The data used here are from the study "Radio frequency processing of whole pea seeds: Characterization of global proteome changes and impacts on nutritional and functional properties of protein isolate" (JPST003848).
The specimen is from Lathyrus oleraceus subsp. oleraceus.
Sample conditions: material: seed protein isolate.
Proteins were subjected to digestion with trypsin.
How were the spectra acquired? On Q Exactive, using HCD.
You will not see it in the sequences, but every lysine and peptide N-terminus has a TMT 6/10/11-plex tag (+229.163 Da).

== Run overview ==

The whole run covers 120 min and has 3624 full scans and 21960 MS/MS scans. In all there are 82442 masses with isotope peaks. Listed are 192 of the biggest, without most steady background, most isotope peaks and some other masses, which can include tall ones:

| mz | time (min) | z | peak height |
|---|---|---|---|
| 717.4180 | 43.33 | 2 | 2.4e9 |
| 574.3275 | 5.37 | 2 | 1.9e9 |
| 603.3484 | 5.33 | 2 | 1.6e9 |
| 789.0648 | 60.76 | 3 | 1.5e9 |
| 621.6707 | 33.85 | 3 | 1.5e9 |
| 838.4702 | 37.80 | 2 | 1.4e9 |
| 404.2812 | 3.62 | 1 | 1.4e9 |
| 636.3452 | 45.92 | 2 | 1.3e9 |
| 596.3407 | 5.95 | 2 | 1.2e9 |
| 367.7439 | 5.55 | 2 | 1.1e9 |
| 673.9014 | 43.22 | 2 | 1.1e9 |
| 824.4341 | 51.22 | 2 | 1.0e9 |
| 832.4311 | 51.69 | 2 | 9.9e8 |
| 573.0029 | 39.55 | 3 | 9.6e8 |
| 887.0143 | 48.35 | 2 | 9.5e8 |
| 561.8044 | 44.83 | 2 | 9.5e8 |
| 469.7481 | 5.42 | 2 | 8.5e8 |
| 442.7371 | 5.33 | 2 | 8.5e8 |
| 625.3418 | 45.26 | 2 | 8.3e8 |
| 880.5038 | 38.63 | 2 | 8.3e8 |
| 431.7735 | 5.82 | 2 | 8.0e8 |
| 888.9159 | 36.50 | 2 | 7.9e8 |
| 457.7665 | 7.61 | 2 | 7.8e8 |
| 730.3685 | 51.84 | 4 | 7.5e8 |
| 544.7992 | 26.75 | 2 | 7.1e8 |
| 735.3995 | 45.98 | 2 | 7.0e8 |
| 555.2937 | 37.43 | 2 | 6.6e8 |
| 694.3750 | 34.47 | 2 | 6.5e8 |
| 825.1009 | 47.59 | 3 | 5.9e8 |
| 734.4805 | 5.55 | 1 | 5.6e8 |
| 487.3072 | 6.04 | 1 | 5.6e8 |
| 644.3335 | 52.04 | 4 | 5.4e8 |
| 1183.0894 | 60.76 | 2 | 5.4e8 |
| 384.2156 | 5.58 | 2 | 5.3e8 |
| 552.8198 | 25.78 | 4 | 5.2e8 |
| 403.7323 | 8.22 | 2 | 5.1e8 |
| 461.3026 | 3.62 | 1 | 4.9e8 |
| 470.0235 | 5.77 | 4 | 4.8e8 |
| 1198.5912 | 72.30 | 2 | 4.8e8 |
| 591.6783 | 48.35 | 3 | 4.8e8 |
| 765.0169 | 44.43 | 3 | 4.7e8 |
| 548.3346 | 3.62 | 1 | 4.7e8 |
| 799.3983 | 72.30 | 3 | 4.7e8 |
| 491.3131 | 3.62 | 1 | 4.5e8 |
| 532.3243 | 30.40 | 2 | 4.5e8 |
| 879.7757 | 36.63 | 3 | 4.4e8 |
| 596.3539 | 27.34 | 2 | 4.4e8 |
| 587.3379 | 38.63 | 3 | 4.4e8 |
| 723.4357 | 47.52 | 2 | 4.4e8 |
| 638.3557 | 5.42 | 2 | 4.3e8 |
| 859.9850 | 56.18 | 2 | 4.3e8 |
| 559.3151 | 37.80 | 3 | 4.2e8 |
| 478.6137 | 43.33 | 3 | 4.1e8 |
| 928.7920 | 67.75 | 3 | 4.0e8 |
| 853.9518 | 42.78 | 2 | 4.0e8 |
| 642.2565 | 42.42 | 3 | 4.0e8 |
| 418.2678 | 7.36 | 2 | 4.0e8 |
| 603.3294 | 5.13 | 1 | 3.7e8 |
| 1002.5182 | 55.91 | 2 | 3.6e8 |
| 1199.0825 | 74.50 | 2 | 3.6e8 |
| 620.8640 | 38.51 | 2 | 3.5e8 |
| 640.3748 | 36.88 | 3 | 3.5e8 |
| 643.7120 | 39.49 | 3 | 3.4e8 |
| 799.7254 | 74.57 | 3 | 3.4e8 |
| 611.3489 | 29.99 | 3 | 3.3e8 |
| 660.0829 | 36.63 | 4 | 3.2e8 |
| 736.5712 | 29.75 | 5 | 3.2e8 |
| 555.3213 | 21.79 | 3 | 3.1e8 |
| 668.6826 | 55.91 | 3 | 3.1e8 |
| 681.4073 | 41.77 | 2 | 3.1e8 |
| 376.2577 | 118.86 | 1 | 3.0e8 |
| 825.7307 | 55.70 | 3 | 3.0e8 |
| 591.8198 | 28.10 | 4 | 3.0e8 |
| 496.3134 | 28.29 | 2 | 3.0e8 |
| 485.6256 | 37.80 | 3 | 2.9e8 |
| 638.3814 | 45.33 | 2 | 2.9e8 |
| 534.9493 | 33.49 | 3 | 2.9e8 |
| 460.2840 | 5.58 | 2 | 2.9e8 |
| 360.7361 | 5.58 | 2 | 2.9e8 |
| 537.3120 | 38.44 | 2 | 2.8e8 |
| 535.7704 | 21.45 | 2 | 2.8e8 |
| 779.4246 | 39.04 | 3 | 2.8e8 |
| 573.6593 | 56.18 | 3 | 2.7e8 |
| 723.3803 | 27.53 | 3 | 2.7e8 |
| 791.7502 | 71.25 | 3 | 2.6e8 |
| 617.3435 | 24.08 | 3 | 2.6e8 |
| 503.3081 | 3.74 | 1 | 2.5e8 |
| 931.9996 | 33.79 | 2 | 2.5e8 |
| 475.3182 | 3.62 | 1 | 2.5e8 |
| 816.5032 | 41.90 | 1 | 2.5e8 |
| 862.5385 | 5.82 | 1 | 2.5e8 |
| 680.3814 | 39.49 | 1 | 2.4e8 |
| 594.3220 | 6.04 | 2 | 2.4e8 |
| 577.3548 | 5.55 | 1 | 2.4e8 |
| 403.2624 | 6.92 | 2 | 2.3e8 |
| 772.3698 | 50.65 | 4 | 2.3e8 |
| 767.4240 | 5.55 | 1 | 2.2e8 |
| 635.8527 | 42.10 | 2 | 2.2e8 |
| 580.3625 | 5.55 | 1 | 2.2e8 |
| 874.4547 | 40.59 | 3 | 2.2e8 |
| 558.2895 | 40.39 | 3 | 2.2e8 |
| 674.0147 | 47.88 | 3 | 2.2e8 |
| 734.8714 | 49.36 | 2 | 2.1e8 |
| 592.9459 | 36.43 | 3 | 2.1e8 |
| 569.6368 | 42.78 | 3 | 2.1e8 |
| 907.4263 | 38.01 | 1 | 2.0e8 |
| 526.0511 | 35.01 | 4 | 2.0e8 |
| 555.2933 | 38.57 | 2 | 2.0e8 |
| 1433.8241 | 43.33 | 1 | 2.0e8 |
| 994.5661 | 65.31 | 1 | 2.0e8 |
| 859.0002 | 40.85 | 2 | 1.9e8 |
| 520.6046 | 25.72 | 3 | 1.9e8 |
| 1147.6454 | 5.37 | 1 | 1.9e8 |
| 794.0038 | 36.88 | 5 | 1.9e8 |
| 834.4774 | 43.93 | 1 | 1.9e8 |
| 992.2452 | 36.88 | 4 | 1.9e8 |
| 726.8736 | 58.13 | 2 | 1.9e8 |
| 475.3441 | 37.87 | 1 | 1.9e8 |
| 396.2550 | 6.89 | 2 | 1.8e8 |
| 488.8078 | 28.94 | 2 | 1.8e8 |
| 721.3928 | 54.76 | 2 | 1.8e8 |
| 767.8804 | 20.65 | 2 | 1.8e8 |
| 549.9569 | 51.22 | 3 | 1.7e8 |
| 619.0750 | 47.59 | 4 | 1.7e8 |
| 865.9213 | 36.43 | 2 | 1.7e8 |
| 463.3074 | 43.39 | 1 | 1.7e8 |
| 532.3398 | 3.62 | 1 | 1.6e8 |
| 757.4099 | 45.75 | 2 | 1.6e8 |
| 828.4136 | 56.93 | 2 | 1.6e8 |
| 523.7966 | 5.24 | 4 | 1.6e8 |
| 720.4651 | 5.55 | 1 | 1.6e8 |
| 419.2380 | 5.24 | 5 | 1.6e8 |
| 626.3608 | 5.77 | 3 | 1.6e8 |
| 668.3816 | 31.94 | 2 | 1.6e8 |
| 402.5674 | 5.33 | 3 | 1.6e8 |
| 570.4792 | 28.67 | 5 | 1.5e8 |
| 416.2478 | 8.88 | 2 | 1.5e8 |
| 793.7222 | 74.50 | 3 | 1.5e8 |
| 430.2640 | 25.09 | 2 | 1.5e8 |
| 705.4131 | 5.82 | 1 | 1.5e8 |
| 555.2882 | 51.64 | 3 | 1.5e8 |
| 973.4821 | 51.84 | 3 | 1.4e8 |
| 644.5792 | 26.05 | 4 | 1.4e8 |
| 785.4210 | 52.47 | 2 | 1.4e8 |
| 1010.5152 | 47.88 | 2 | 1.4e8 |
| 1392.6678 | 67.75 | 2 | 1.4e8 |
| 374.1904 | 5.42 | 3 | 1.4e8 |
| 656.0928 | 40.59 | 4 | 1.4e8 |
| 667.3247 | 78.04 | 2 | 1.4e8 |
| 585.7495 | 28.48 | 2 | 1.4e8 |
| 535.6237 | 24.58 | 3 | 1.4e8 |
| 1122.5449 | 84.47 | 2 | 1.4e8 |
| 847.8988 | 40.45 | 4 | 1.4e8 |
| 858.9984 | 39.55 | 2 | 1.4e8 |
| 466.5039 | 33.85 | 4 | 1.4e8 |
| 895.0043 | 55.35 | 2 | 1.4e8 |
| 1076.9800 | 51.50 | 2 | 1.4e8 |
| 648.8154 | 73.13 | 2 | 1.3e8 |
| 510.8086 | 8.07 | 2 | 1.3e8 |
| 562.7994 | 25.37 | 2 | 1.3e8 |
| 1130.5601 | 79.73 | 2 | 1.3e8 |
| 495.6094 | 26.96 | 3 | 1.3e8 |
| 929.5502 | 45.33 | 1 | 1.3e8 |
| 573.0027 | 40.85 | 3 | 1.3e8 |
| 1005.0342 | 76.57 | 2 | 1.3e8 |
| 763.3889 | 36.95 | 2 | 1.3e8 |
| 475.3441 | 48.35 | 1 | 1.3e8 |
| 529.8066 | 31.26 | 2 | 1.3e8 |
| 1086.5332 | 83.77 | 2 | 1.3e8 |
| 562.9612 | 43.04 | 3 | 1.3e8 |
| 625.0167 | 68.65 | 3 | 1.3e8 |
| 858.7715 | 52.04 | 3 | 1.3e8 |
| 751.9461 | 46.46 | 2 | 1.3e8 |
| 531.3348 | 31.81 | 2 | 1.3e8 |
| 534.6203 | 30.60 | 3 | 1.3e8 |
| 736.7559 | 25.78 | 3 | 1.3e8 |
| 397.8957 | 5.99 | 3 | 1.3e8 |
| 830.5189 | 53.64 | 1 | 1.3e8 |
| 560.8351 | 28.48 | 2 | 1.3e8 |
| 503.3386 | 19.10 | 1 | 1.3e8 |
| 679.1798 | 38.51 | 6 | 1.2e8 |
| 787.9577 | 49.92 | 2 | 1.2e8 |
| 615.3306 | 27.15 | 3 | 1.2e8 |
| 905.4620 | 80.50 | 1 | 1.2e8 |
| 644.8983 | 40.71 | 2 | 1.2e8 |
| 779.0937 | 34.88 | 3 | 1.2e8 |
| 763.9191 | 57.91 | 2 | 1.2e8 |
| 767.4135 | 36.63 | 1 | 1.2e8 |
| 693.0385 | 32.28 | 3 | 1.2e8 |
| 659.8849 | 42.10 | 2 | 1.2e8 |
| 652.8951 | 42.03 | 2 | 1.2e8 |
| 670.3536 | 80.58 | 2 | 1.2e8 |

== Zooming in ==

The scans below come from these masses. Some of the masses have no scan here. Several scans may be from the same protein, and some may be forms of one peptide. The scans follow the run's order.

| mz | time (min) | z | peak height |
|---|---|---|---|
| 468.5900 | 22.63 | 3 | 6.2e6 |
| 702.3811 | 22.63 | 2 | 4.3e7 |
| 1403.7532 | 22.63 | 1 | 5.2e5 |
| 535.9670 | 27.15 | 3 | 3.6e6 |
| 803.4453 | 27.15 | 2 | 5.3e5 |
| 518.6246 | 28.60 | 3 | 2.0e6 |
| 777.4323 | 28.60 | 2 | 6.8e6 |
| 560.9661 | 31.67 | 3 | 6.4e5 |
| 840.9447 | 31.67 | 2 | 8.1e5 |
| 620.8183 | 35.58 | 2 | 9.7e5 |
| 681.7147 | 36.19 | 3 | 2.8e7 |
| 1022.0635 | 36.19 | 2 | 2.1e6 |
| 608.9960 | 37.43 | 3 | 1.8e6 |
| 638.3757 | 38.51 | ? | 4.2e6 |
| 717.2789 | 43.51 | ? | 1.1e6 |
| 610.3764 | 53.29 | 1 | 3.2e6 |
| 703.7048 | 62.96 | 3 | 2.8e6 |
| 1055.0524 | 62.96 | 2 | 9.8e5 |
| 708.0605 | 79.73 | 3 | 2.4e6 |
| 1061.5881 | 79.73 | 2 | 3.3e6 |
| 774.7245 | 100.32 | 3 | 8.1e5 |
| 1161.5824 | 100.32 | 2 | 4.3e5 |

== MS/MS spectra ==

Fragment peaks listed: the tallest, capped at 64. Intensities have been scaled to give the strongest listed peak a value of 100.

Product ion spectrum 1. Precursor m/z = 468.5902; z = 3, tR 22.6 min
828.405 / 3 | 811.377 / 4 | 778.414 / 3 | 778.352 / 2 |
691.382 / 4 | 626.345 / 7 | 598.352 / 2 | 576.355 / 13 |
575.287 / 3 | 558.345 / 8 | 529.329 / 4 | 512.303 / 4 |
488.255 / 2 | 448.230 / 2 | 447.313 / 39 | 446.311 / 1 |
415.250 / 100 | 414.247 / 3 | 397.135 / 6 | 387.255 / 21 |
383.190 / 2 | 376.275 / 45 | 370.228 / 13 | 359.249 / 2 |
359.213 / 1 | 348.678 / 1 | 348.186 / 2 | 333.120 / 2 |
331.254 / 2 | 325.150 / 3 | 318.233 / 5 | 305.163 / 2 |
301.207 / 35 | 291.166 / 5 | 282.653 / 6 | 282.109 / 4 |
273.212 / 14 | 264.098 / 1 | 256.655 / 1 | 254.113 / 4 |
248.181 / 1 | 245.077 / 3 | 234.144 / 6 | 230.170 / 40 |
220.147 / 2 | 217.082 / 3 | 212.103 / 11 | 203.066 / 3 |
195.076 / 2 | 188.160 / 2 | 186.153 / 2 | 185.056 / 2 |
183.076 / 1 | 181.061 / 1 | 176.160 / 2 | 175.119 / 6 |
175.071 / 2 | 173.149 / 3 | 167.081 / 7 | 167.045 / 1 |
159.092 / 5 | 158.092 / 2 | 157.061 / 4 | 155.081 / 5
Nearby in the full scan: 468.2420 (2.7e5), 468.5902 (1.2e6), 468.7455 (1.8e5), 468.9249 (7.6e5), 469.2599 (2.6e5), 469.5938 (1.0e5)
Sequence: ANPNSDEAK
Match probability: 99%
Interpreted peaks:
m/z 415.250: b2
m/z 376.275: y1
m/z 230.170: whole tag
m/z 447.313: y2
m/z 301.207: b1
m/z 387.255: a2
m/z 273.212: a1
m/z 576.355: y3
m/z 212.103: int(NP)
m/z 558.345: y3-H2O
m/z 626.345: b4
m/z 811.377: b6-NH3
m/z 691.382: y4
m/z 512.303: b3
m/z 217.082: int(DE-CO)
m/z 203.066: int(SD)
m/z 778.414: y5
m/z 245.077: int(DE)
m/z 828.405: b6
m/z 598.352: a4
m/z 185.056: int(SD-H2O)
m/z 175.071: int(SD-CO)
m/z 359.249: y1-NH3

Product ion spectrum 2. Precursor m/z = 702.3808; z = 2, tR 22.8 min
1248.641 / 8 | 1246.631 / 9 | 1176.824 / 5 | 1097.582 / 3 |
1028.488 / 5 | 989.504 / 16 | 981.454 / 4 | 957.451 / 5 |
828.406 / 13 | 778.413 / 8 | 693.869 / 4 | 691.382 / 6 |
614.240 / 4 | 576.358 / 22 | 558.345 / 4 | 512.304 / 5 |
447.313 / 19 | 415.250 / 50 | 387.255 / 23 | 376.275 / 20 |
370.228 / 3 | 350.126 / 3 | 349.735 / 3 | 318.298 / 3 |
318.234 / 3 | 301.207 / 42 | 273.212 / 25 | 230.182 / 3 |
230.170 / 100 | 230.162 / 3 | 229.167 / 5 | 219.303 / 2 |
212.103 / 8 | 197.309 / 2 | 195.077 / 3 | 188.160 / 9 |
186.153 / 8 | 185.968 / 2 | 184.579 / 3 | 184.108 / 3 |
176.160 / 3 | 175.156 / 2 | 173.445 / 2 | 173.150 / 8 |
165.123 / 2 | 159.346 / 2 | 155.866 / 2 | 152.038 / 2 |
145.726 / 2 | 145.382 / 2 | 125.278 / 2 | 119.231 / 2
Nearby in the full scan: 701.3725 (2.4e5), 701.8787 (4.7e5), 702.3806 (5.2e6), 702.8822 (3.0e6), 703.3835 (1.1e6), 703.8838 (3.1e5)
The same neutral mass as scan 1, in a different charge state and at about the same time. Recurring here: that scan's b2, b3, b6, y1, y2, y3, y4 and y5.
Sequence: ANPNSDEAK
Match probability: 99%
Interpreted peaks:
m/z 230.170: whole tag
m/z 415.250: b2
m/z 301.207: b1
m/z 273.212: a1
m/z 387.255: a2
m/z 576.358: y3
m/z 376.275: y1
m/z 447.313: y2
m/z 989.504: y7
m/z 828.406: b6
m/z 778.413: y5
m/z 212.103: int(NP)
m/z 691.382: y4
m/z 957.451: b7
m/z 1028.488: b8
m/z 512.304: b3
m/z 558.345: y3-H2O
m/z 693.869: precursor-NH3++
m/z 614.240: int(PNSDEA)
m/z 184.108: int(NP-CO)

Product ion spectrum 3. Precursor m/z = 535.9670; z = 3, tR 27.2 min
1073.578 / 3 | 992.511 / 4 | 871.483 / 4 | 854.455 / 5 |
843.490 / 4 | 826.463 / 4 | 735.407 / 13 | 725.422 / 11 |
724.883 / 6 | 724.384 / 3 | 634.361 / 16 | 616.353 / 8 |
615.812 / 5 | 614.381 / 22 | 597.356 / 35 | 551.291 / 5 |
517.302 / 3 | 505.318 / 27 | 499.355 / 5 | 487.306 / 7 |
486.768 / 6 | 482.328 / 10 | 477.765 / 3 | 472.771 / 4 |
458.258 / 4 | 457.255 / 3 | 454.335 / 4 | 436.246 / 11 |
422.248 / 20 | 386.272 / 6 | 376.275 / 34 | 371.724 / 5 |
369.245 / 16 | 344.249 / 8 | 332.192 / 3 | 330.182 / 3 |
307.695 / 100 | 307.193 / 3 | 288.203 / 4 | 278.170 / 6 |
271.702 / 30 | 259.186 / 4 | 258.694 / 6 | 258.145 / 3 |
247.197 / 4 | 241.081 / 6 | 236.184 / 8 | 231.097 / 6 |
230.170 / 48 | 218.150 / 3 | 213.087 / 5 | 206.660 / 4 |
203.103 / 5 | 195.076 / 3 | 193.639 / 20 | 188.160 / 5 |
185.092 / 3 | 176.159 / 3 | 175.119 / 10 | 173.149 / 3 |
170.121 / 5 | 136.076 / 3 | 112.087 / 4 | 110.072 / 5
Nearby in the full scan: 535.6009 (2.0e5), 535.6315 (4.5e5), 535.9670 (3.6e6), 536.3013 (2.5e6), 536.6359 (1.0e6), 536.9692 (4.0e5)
Sequence: RLDQETEEK
Match probability: 99%
Interpreted peaks:
m/z 307.695: b3++
m/z 230.170: whole tag
m/z 597.356: b3-NH3
m/z 376.275: y1
m/z 505.318: y2
m/z 614.381: b3
m/z 193.639: b1++
m/z 634.361: y3
m/z 735.407: y4
m/z 436.246: b5++
m/z 482.328: b2-NH3
m/z 616.353: y3-H2O
m/z 487.306: y2-H2O
m/z 386.272: b1
m/z 486.768: b6++
m/z 231.097: int(ET)
m/z 213.087: int(ET-H2O)
m/z 551.291: b7++
m/z 854.455: b5-NH3
m/z 371.724: b4++
m/z 615.812: b8++
m/z 499.355: b2
m/z 203.103: int(ET-CO)
m/z 871.483: b5
m/z 112.087: imm(R-NH3)
m/z 992.511: y6
m/z 843.490: a5
m/z 477.765: b6-H2O++

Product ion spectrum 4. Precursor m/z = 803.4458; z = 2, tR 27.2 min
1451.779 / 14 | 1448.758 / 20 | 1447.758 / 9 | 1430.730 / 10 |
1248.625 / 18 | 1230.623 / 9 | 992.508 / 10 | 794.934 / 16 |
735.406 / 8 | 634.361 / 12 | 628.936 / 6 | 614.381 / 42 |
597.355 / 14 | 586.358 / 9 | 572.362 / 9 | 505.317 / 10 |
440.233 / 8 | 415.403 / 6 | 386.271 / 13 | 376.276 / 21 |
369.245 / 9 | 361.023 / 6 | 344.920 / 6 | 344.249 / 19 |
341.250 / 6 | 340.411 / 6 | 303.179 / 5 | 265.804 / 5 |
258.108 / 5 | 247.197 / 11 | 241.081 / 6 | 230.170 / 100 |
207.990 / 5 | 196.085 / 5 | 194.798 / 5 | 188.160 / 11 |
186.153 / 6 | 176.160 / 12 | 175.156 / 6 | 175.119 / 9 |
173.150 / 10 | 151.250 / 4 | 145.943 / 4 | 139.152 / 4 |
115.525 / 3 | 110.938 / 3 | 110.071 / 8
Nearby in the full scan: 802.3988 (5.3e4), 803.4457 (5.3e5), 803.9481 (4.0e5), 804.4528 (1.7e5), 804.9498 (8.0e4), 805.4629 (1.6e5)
The same neutral mass as scan 3, at another charge and at about the same time. Shared peaks include scan 3's b1, b3, y1, y2, y3, y4 and y6.
Sequence: RLDQETEEK
Match probability: 99%
Interpreted peaks:
m/z 230.170: whole tag
m/z 614.381: b3
m/z 376.276: y1
m/z 794.934: precursor-NH3++
m/z 597.355: b3-NH3
m/z 386.271: b1
m/z 634.361: y3
m/z 505.317: y2
m/z 992.508: y6
m/z 1230.623: b8
m/z 735.406: y4

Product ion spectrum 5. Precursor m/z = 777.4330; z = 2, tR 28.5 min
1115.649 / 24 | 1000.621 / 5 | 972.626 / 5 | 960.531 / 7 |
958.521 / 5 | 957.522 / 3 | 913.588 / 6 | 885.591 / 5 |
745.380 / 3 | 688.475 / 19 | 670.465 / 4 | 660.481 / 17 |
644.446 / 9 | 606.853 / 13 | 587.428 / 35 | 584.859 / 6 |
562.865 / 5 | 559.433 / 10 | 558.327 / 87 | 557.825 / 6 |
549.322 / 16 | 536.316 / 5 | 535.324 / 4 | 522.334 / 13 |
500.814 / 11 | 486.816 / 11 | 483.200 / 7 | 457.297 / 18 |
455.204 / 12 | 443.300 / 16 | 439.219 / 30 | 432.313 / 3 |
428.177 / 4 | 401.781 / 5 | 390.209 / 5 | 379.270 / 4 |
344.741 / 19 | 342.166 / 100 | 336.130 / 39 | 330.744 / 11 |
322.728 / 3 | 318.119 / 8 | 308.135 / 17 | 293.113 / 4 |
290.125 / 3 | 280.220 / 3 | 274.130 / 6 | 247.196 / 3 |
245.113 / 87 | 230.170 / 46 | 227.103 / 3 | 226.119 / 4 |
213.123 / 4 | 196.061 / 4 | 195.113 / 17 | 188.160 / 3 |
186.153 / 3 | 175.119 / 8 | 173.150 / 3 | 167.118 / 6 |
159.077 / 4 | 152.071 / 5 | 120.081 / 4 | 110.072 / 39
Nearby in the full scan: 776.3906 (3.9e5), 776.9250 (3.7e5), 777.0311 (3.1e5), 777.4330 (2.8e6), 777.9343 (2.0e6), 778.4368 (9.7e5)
Sequence: KTPQSDPPPE
Match probability: 99%
Interpreted peaks:
m/z 342.166: y3
m/z 558.327: b6++
m/z 245.113: y2
m/z 230.170: whole tag
m/z 587.428: b1
m/z 439.219: y4
m/z 1115.649: b6
m/z 688.475: b2
m/z 195.113: int(PP)
m/z 660.481: a2
m/z 549.322: b6-H2O++
m/z 606.853: b7++
m/z 500.814: b5++
m/z 559.433: a1
m/z 913.588: b4
m/z 167.118: int(PP-CO)
m/z 972.626: a5
m/z 885.591: a4
m/z 1000.621: b5
m/z 226.119: int(PQ)
m/z 428.177: int(PQSD)
m/z 670.465: b2-H2O
m/z 227.103: y2-H2O

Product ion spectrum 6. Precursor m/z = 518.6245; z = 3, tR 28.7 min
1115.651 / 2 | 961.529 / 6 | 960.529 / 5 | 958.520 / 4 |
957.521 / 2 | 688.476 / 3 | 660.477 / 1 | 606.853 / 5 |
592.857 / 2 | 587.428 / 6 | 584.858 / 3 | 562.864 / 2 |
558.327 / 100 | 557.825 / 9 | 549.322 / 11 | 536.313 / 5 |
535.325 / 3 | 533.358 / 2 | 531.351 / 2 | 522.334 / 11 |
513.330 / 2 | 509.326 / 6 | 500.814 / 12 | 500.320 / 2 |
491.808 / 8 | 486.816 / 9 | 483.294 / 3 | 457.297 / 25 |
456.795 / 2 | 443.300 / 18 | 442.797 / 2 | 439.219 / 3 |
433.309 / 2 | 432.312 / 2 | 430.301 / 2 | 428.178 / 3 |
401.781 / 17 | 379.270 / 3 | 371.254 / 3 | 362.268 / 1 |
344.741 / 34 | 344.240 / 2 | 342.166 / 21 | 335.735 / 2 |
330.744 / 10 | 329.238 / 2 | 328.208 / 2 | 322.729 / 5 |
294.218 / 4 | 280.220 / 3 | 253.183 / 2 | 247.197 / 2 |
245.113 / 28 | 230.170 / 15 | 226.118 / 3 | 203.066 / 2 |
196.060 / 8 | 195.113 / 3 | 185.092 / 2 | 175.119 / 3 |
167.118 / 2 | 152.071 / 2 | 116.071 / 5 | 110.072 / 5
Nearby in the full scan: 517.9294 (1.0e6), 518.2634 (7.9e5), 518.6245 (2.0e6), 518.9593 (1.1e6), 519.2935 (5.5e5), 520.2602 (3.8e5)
The same neutral mass as scan 5, at another charge and at about the same time. Recurring here: that scan's b2, b5++, b6, b6++, b7++, y2, y3 and y4.
Sequence: KTPQSDPPPE
Match probability: 99%
Interpreted peaks:
m/z 558.327: b6++
m/z 344.741: b2++
m/z 245.113: y2
m/z 457.297: b4++
m/z 342.166: y3
m/z 230.170: whole tag
m/z 500.814: b5++
m/z 549.322: b6-H2O++
m/z 491.808: b5-H2O++
m/z 587.428: b1
m/z 606.853: b7++
m/z 294.218: b1++
m/z 195.113: int(PP)
m/z 226.118: int(PQ)
m/z 439.219: y4
m/z 688.476: b2
m/z 428.178: int(PQSD)
m/z 335.735: b2-H2O++
m/z 203.066: int(SD)
m/z 1115.651: b6
m/z 167.118: int(PP-CO)
m/z 660.477: a2

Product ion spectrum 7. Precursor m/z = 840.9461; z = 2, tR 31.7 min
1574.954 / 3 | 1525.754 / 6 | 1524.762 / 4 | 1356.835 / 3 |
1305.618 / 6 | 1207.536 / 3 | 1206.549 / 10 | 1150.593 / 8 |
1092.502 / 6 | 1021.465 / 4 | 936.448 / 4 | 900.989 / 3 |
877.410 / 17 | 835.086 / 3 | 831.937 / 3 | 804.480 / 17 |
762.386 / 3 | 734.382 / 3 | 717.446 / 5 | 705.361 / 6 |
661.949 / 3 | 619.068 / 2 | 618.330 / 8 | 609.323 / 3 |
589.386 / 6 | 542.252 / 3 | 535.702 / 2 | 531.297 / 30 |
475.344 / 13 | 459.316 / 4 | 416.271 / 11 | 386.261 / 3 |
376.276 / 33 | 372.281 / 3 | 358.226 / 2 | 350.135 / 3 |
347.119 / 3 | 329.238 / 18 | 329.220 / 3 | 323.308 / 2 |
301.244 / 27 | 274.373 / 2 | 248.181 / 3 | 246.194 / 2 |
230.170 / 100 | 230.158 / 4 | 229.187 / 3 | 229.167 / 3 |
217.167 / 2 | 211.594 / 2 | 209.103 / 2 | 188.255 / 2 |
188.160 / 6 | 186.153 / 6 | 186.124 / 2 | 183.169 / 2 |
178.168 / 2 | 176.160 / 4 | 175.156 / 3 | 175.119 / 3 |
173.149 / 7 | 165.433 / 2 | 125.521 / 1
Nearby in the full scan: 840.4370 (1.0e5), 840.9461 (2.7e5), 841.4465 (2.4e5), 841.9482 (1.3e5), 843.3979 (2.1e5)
Sequence: VSDSSGDSGANVK
Match probability: 99%
Interpreted peaks:
m/z 230.170: whole tag
m/z 376.276: y1
m/z 531.297: b3
m/z 301.244: a1
m/z 329.238: b1
m/z 877.410: b7
m/z 804.480: y6
m/z 475.344: y2
m/z 416.271: b2
m/z 1206.549: b11
m/z 1150.593: y10
m/z 618.330: b4
m/z 589.386: y3
m/z 705.361: b5
m/z 1092.502: b10
m/z 1305.618: b12
m/z 717.446: y5
m/z 1021.465: b9
m/z 347.119: int(DSSG)
m/z 831.937: precursor-H2O++
m/z 762.386: b6

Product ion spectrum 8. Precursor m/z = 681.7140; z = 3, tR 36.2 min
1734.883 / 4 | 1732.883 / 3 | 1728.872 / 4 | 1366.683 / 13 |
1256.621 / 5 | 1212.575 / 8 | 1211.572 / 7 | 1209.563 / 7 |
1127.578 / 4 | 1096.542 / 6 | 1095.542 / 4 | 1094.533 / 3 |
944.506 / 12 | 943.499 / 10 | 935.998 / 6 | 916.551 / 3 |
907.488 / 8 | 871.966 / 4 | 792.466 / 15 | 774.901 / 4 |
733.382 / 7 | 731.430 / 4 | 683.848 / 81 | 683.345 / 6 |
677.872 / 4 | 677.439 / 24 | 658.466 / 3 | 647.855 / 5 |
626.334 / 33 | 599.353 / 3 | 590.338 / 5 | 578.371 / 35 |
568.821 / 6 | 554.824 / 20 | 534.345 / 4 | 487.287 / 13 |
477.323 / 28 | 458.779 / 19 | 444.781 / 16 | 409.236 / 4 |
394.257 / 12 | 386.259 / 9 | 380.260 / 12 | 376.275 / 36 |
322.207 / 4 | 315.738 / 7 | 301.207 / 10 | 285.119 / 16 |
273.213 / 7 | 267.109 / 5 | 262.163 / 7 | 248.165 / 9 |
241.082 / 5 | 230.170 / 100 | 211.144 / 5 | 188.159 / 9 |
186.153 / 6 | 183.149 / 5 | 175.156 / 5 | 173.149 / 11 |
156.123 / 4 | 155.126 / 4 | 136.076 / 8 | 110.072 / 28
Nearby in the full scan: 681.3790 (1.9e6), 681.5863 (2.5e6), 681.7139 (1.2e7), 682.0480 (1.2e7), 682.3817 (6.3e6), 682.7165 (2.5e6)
Sequence: AKEEGYDDVTTK
Match probability: 99%
Interpreted peaks:
m/z 230.170: whole tag
m/z 683.848: b8++
m/z 376.275: y1
m/z 578.371: y3
m/z 626.334: b7++
m/z 477.323: y2
m/z 677.439: y4
m/z 458.779: b4++
m/z 792.466: y5
m/z 1366.683: b8
m/z 487.287: b5++
m/z 394.257: b3++
m/z 301.207: b1
m/z 907.488: y6
m/z 136.076: imm(Y)
m/z 273.213: a1
m/z 733.382: b9++
m/z 568.821: b6++
m/z 1256.621: y9
m/z 774.901: b10-H2O++
m/z 1127.578: y8
m/z 871.966: y11++
m/z 916.551: b4
m/z 658.466: b2

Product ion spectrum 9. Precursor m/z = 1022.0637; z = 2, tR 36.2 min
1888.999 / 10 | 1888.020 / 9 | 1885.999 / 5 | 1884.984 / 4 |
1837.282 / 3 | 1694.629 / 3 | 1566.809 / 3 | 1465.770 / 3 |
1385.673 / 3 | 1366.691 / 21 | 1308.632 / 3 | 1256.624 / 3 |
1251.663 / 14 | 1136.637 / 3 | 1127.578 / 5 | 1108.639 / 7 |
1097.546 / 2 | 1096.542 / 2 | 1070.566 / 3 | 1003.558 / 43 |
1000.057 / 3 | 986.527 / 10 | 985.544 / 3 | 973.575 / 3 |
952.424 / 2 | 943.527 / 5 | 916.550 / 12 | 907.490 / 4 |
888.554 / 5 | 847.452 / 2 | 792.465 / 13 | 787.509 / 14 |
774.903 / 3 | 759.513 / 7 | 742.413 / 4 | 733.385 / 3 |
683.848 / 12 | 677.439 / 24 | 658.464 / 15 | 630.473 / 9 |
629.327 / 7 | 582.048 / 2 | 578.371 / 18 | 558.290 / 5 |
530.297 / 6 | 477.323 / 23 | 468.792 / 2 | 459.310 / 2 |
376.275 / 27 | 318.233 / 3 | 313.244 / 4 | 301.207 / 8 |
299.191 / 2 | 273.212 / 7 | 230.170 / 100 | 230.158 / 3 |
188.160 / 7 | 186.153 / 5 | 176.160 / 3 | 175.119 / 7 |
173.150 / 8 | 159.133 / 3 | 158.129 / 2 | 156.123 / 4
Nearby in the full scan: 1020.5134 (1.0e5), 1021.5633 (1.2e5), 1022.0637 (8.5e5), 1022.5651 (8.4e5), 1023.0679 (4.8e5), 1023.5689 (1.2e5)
The same neutral mass as scan 8, at another charge and at about the same time. Recurring here: scan 8's y1, y2, y3, y4, y5, y6, y8 and y9.
Sequence: AKEEGYDDVTTK
Match probability: 99%
Interpreted peaks:
m/z 230.170: whole tag
m/z 376.275: y1
m/z 677.439: y4
m/z 477.323: y2
m/z 1366.691: b8
m/z 578.371: y3
m/z 658.464: b2
m/z 1251.663: b7
m/z 787.509: b3
m/z 792.465: y5
m/z 683.848: b8++
m/z 916.550: b4
m/z 630.473: a2
m/z 301.207: b1
m/z 273.212: a1
m/z 1108.639: a6
m/z 759.513: a3
m/z 888.554: a4
m/z 1127.578: y8
m/z 907.490: y6
m/z 973.575: b5
m/z 733.385: b9++
m/z 1465.770: b9
m/z 1136.637: b6
m/z 1385.673: y10
m/z 1566.809: b10
m/z 774.903: b10-H2O++
m/z 1256.624: y9
m/z 1070.566: y7
m/z 459.310: y2-H2O

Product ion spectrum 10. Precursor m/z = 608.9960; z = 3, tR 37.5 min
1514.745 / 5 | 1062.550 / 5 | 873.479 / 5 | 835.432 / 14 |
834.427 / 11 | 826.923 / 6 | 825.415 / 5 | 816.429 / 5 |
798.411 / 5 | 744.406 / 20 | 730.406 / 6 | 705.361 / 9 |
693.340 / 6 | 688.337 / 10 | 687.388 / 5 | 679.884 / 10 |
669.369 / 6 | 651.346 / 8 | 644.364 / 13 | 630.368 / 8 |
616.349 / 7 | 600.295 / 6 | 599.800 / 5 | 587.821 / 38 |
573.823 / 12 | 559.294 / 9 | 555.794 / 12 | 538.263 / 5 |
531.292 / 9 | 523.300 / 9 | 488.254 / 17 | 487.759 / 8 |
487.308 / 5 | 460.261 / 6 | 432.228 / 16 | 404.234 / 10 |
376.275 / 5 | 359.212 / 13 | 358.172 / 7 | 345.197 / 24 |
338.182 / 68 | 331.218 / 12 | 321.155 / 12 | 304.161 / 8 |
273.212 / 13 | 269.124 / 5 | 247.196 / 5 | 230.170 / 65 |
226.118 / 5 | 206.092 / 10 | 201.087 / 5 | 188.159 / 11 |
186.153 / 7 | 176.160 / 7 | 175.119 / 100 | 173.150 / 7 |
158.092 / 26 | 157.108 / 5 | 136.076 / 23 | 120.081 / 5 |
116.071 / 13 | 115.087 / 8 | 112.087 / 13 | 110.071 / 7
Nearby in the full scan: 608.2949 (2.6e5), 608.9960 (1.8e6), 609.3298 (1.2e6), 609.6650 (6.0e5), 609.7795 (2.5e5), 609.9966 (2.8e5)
Sequence: EEAEKEIAEYR
Match probability: 99%
Interpreted peaks:
m/z 175.119: y1
m/z 338.182: y2
m/z 230.170: whole tag
m/z 587.821: b6++
m/z 158.092: y1-NH3
m/z 136.076: imm(Y)
m/z 744.406: b9++
m/z 488.254: b2
m/z 359.212: b1
m/z 644.364: b7++
m/z 112.087: imm(R-NH3)
m/z 331.218: a1
m/z 321.155: y2-NH3
m/z 688.337: b4
m/z 679.884: b8++
m/z 523.300: b5++
m/z 559.294: b3
m/z 531.292: a3
m/z 651.346: y5
m/z 616.349: int(EKE)
m/z 669.369: y9++
m/z 460.261: a2
m/z 201.087: int(EA)
m/z 538.263: y4
m/z 687.388: int(EAEK)
m/z 157.108: y1-H2O
m/z 487.308: int(EK)

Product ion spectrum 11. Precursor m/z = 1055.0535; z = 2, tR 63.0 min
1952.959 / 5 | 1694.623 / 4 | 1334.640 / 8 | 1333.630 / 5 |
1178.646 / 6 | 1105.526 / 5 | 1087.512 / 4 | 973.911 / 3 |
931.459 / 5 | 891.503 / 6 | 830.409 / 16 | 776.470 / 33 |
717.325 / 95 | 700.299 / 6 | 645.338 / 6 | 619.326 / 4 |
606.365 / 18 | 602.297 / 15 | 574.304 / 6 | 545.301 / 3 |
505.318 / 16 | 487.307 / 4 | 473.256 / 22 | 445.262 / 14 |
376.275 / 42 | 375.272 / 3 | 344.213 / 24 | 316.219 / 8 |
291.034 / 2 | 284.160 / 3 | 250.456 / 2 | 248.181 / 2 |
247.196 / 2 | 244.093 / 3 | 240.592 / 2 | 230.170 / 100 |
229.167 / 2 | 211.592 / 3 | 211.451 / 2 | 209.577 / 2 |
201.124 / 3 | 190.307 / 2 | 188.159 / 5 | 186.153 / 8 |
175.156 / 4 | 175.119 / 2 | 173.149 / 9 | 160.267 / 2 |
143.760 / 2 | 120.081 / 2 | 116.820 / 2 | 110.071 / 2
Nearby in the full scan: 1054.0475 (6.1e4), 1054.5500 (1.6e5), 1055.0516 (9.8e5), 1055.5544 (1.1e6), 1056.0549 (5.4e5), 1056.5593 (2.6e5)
Sequence: NEEDITSSLDGLTEK
Match probability: 99%
Interpreted peaks:
m/z 230.170: whole tag
m/z 717.325: b4
m/z 376.275: y1
m/z 776.470: y5
m/z 344.213: b1
m/z 473.256: b2
m/z 606.365: y3
m/z 830.409: b5
m/z 505.318: y2
m/z 602.297: b3
m/z 445.262: a2
m/z 316.219: a1
m/z 1334.640: b10 M+1
m/z 1178.646: y9
m/z 700.299: b4-NH3
m/z 574.304: a3
m/z 891.503: y6
m/z 931.459: b6
m/z 1333.630: b10
m/z 1105.526: b8
m/z 1087.512: b8-H2O
m/z 487.307: y2-H2O
m/z 201.124: int(SL)

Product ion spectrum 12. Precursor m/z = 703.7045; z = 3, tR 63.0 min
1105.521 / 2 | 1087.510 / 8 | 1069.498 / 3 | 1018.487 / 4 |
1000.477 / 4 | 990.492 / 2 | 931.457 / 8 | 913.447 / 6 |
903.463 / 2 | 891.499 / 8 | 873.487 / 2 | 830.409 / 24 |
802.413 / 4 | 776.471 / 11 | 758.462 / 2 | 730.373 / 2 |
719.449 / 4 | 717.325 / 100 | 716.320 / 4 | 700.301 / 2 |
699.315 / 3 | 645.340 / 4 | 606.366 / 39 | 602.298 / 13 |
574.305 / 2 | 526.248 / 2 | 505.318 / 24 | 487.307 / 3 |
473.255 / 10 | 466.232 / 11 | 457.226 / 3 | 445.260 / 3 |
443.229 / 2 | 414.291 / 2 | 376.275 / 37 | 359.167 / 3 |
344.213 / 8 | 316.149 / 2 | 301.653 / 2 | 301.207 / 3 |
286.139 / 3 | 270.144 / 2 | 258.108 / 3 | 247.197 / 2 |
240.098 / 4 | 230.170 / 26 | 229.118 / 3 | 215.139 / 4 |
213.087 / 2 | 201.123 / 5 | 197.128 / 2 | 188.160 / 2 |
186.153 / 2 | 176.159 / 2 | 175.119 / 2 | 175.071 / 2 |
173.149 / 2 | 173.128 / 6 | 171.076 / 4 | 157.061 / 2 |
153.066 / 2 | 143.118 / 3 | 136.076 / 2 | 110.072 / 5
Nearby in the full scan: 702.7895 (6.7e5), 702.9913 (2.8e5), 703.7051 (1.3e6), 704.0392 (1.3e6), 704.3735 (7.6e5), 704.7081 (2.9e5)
Same neutral mass as scan 11, at another charge and at about the same time. Recurring here: that scan's b5, b6, b8, y1, y2, y3, y5 and y6.
Sequence: NEEDITSSLDGLTEK
Match probability: 99%
Interpreted peaks:
m/z 717.325: b4
m/z 606.366: y3
m/z 376.275: y1
m/z 230.170: whole tag
m/z 830.409: b5
m/z 505.318: y2
m/z 602.298: b3
m/z 776.471: y5
m/z 473.255: b2
m/z 1087.510: b8-H2O
m/z 931.457: b6
m/z 891.499: y6
m/z 344.213: b1
m/z 913.447: b6-H2O
m/z 173.128: int(SL-CO)
m/z 201.123: int(SL)
m/z 719.449: y4
m/z 1000.477: b7-H2O
m/z 802.413: a5
m/z 215.139: int(IT)
m/z 1018.487: b7
m/z 229.118: int(DI)
m/z 487.307: y2-H2O
m/z 286.139: int(LDG)
m/z 699.315: b4-H2O
m/z 445.260: a2
m/z 574.305: a3
m/z 316.149: int(SLD)
m/z 758.462: y5-H2O
m/z 1105.521: b8
m/z 873.487: y6-H2O
m/z 700.301: b4-NH3
m/z 197.128: int(IT-H2O)
m/z 175.071: int(SS)
m/z 990.492: a7
m/z 903.463: a6
m/z 157.061: int(SS-H2O)

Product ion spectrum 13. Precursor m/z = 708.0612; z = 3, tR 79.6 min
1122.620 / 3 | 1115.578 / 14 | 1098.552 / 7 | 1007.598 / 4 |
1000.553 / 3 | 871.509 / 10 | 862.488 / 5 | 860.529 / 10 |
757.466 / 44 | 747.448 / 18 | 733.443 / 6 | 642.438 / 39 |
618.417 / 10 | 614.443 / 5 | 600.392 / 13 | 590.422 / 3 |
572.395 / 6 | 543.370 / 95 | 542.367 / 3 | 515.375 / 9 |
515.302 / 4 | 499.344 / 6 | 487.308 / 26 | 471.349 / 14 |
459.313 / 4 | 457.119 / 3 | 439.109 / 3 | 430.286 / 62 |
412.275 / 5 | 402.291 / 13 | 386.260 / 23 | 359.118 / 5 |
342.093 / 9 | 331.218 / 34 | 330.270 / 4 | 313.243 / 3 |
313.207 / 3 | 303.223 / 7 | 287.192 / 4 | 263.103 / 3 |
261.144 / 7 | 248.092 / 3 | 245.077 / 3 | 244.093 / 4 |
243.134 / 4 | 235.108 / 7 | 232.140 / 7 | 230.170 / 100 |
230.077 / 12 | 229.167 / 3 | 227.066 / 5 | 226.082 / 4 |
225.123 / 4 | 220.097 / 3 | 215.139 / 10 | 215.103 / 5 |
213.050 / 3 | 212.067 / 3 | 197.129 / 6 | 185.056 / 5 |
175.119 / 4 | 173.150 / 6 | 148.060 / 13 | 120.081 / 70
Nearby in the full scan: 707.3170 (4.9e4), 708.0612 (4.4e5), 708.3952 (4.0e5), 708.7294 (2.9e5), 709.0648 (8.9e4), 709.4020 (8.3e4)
Sequence: TVLVDNEDFLKELE
Match probability: 99%
Interpreted peaks:
m/z 230.170: whole tag
m/z 543.370: b3
m/z 120.081: imm(F)
m/z 430.286: b2
m/z 757.466: b5
m/z 642.438: b4
m/z 331.218: b1
m/z 487.308: int(KE)
m/z 747.448: y4
m/z 471.349: int(LK)
m/z 1115.578: b8
m/z 600.392: int(LKE)
m/z 148.060: y1
m/z 402.291: a2
m/z 230.077: int(DN)
m/z 860.529: y5
m/z 871.509: b6
m/z 618.417: int(FLK)
m/z 515.375: a3
m/z 235.108: int(DF-CO)
m/z 261.144: y2
m/z 303.223: a1
m/z 1098.552: b8-NH3
m/z 733.443: int(DFLK)
m/z 412.275: b2-H2O
m/z 359.118: int(DNE)
m/z 227.066: int(ED-H2O)
m/z 215.103: int(VD)
m/z 614.443: a4
m/z 243.134: y2-H2O
m/z 459.313: int(KE-CO)
m/z 1007.598: y6
m/z 244.093: int(NE)
m/z 226.082: int(NE-H2O)
m/z 1122.620: y7
m/z 245.077: int(ED)
m/z 1000.553: b7
m/z 263.103: int(DF)

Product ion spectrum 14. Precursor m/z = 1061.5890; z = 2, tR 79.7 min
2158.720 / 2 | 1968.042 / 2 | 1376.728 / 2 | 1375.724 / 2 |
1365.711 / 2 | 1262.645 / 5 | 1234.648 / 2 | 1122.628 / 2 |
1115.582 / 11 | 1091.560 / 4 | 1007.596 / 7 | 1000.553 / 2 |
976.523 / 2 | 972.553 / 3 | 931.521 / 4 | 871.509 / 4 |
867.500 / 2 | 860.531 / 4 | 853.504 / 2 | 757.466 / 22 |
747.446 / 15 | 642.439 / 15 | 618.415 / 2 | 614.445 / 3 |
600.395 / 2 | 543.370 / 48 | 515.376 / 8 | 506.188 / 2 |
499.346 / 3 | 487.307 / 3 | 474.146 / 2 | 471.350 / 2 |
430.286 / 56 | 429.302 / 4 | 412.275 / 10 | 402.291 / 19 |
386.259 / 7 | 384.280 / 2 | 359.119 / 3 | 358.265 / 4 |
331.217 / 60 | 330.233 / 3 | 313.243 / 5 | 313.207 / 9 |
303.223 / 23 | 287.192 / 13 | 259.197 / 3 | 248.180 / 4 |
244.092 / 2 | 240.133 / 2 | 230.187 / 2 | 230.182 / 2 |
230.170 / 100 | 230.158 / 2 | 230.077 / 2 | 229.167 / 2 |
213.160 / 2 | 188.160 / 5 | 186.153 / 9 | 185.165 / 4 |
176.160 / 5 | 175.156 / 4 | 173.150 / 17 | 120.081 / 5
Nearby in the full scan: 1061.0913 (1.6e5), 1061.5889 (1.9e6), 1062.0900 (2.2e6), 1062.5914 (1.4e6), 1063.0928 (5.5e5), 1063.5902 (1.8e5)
The same neutral mass as scan 13, at another charge and at about the same time. Recurring here: scan 13's b5, b6, b7, b8, y4, y5, y6 and y7.
Sequence: TVLVDNEDFLKELE
Match probability: 99%
Interpreted peaks:
m/z 230.170: whole tag
m/z 331.217: b1
m/z 430.286: b2
m/z 543.370: b3
m/z 303.223: a1
m/z 757.466: b5
m/z 402.291: a2
m/z 642.439: b4
m/z 747.446: y4
m/z 1115.582: b8
m/z 412.275: b2-H2O
m/z 515.376: a3
m/z 1007.596: y6
m/z 1262.645: b9
m/z 120.081: imm(F)
m/z 185.165: int(VL-CO)
m/z 860.531: y5
m/z 871.509: b6
m/z 931.521: b12++
m/z 487.307: int(KE)
m/z 614.445: a4
m/z 972.553: a7
m/z 359.119: int(DNE)
m/z 600.395: int(LKE)
m/z 1122.628: y7
m/z 471.350: int(LK)
m/z 244.092: int(NE)
m/z 474.146: int(DNED)
m/z 506.188: int(NEDF)
m/z 1234.648: y8-NH3
m/z 230.077: int(DN)
m/z 1376.728: b10 M+1
m/z 213.160: int(VL)
m/z 618.415: int(FLK)
m/z 1375.724: b10
m/z 853.504: b6-H2O
m/z 1365.711: y9
m/z 1000.553: b7

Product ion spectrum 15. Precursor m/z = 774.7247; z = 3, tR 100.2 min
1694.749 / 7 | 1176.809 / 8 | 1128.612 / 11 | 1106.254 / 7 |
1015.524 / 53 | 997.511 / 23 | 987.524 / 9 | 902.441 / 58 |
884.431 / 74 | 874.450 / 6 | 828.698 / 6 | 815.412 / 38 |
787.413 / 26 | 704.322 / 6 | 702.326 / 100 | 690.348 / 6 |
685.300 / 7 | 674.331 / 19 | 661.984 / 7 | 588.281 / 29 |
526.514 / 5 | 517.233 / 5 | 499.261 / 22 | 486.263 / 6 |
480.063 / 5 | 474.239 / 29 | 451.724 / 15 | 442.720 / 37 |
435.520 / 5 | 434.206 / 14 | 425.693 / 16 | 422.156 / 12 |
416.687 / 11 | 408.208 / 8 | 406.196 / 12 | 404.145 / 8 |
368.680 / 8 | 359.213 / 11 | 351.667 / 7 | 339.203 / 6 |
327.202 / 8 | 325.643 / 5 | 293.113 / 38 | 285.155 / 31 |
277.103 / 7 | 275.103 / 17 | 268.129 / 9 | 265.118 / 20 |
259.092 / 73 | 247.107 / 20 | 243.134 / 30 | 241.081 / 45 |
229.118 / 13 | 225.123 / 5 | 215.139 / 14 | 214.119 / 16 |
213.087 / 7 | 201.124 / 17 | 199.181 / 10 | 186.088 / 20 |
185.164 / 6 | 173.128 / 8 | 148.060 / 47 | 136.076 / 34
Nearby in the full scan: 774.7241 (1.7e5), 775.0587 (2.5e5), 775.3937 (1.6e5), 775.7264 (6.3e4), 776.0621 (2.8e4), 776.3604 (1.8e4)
Sequence: EDNNLSLIEEYLVNAVEE
Match probability: 65%
Not ruled out: EDNNLSLIEYELVNAVEE (prob. 5%); other (prob. 30%)
Interpreted peaks for the leading candidate:
m/z 702.326: b4
m/z 884.431: b6-H2O
m/z 259.092: y2-H2O
m/z 902.441: b6
m/z 1015.524: b7
m/z 148.060: y1
m/z 815.412: b5
m/z 293.113: int(EY)
m/z 136.076: imm(Y)
m/z 285.155: int(VNA)
m/z 243.134: int(IE)
m/z 588.281: b3
m/z 474.239: b2
m/z 787.413: a5
m/z 997.511: b7-H2O
m/z 265.118: int(EY-CO)
m/z 186.088: int(NA)
m/z 674.331: a4
m/z 275.103: int(EY-H2O)
m/z 201.124: int(LS)
m/z 214.119: int(VN)
m/z 215.139: int(IE-CO)
m/z 229.118: int(VE)
m/z 422.156: int(EEY)
m/z 406.196: int(EYL)
m/z 359.213: b1
m/z 1128.612: b8
m/z 404.145: int(EEY-H2O)
m/z 327.202: int(LVN)
m/z 173.128: int(LS-CO)
m/z 277.103: y2
m/z 685.300: b4-NH3
m/z 874.450: a6
m/z 225.123: int(IE-H2O)

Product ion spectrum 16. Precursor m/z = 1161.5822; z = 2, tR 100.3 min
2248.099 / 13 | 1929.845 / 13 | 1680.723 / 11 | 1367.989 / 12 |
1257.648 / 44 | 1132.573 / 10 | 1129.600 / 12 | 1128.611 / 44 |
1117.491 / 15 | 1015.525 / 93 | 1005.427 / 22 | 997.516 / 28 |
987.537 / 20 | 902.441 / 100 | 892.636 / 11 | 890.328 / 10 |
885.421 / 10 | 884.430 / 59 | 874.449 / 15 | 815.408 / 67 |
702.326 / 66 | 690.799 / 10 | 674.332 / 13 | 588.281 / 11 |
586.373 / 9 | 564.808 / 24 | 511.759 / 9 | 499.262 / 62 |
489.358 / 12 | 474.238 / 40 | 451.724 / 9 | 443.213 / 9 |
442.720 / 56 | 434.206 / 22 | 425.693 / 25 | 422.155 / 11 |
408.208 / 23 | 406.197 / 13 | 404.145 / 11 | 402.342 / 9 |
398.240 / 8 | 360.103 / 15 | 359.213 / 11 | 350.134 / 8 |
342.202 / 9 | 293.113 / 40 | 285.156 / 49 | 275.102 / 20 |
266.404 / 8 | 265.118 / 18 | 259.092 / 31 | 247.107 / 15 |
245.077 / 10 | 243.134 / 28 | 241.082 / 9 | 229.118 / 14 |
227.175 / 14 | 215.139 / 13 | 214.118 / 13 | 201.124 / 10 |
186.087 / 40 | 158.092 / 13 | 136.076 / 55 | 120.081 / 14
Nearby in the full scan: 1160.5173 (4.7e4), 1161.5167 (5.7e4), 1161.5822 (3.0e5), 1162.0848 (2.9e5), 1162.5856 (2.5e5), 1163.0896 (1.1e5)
Sequence: EDNNLSLIEEYLVNAVEE
Match probability: 45%
Not ruled out: EDNNLSLIEYELVNAVEE (prob. 25%); other (prob. 30%)
Interpreted peaks for the leading candidate:
m/z 902.441: b6
m/z 1015.525: b7
m/z 815.408: b5
m/z 702.326: b4
m/z 884.430: b6-H2O
m/z 136.076: imm(Y)
m/z 285.156: int(VNA)
m/z 1128.611: b8
m/z 1257.648: b9
m/z 186.087: int(NA)
m/z 293.113: int(EY)
m/z 474.238: b2
m/z 259.092: y2-H2O
m/z 997.516: b7-H2O
m/z 243.134: int(IE)
m/z 275.102: int(EY-H2O)
m/z 987.537: a7
m/z 265.118: int(EY-CO)
m/z 874.449: a6
m/z 227.175: int(LI)
m/z 229.118: int(VE)
m/z 674.332: a4
m/z 214.118: int(VN)
m/z 406.197: int(EYL)
m/z 158.092: int(NA-CO)
m/z 215.139: int(IE-CO)
m/z 404.145: int(EEY-H2O)
m/z 588.281: b3
m/z 359.213: b1
m/z 422.155: int(EEY)
m/z 885.421: b6-NH3
m/z 201.124: int(LS)
m/z 398.240: int(LVNA)

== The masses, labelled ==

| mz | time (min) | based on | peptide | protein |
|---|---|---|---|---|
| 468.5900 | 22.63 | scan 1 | ANPNSDEAK | Lipocalin/cytosolic fatty-acid binding domain-containing protein (A0A9D4X6Z1) |
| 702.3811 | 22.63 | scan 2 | ANPNSDEAK | Lipocalin/cytosolic fatty-acid binding domain-containing protein (A0A9D4X6Z1) |
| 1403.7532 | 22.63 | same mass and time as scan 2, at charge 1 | ANPNSDEAK | Lipocalin/cytosolic fatty-acid binding domain-containing protein (A0A9D4X6Z1) |
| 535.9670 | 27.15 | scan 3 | RLDQETEEK | V-type proton ATPase subunit G (A0A9D4W3V5) |
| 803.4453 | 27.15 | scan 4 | RLDQETEEK | V-type proton ATPase subunit G (A0A9D4W3V5) |
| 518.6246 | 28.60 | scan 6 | KTPQSDPPPE | Lipocalin/cytosolic fatty-acid binding domain-containing protein (A0A9D4X6Z1) |
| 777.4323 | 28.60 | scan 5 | KTPQSDPPPE | Lipocalin/cytosolic fatty-acid binding domain-containing protein (A0A9D4X6Z1) |
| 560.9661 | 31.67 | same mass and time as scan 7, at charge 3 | VSDSSGDSGANVK | V-type proton ATPase subunit G (A0A9D4W3V5) |
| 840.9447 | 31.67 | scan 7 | VSDSSGDSGANVK | V-type proton ATPase subunit G (A0A9D4W3V5) |
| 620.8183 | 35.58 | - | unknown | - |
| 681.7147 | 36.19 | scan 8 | AKEEGYDDVTTK | Lipocalin/cytosolic fatty-acid binding domain-containing protein (A0A9D4X6Z1) |
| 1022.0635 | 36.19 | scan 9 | AKEEGYDDVTTK | Lipocalin/cytosolic fatty-acid binding domain-containing protein (A0A9D4X6Z1) |
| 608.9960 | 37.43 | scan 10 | EEAEKEIAEYR | V-type proton ATPase subunit G (A0A9D4W3V5) |
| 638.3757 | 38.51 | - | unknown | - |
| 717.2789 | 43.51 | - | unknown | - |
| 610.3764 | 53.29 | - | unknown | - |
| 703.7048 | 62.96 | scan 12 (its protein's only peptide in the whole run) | NEEDITSSLDGLTEK | Bifunctional protein GlmU (A0A9D4WLX3) (rests on one peptide) |
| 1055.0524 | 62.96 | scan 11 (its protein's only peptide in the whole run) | NEEDITSSLDGLTEK | Bifunctional protein GlmU (A0A9D4WLX3) (rests on one peptide) |
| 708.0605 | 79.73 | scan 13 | TVLVDNEDFLKELE | lactoylglutathione lyase (A0A9D5AMM0) |
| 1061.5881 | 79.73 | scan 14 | TVLVDNEDFLKELE | lactoylglutathione lyase (A0A9D5AMM0) |
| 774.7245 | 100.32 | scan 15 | EDNNLSLIEEYLVNAVEE (uncertain) | - |
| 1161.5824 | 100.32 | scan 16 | EDNNLSLIEEYLVNAVEE (only a guess) | - |

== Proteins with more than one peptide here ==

- Scans 1, 2, 5, 6, 8 and 9: 3 peptides of Lipocalin/cytosolic fatty-acid binding domain-containing protein (KIW84_040232, A0A9D4X6Z1). These scans cover residues 76-84, 147-158 and 161-170 of its 170 residues.
- Scans 3, 4, 7 and 10: 3 peptides of V-type proton ATPase subunit G (KIW84_061941, A0A9D4W3V5). These scans cover residues 40-50 and 61-82 of its 110 residues.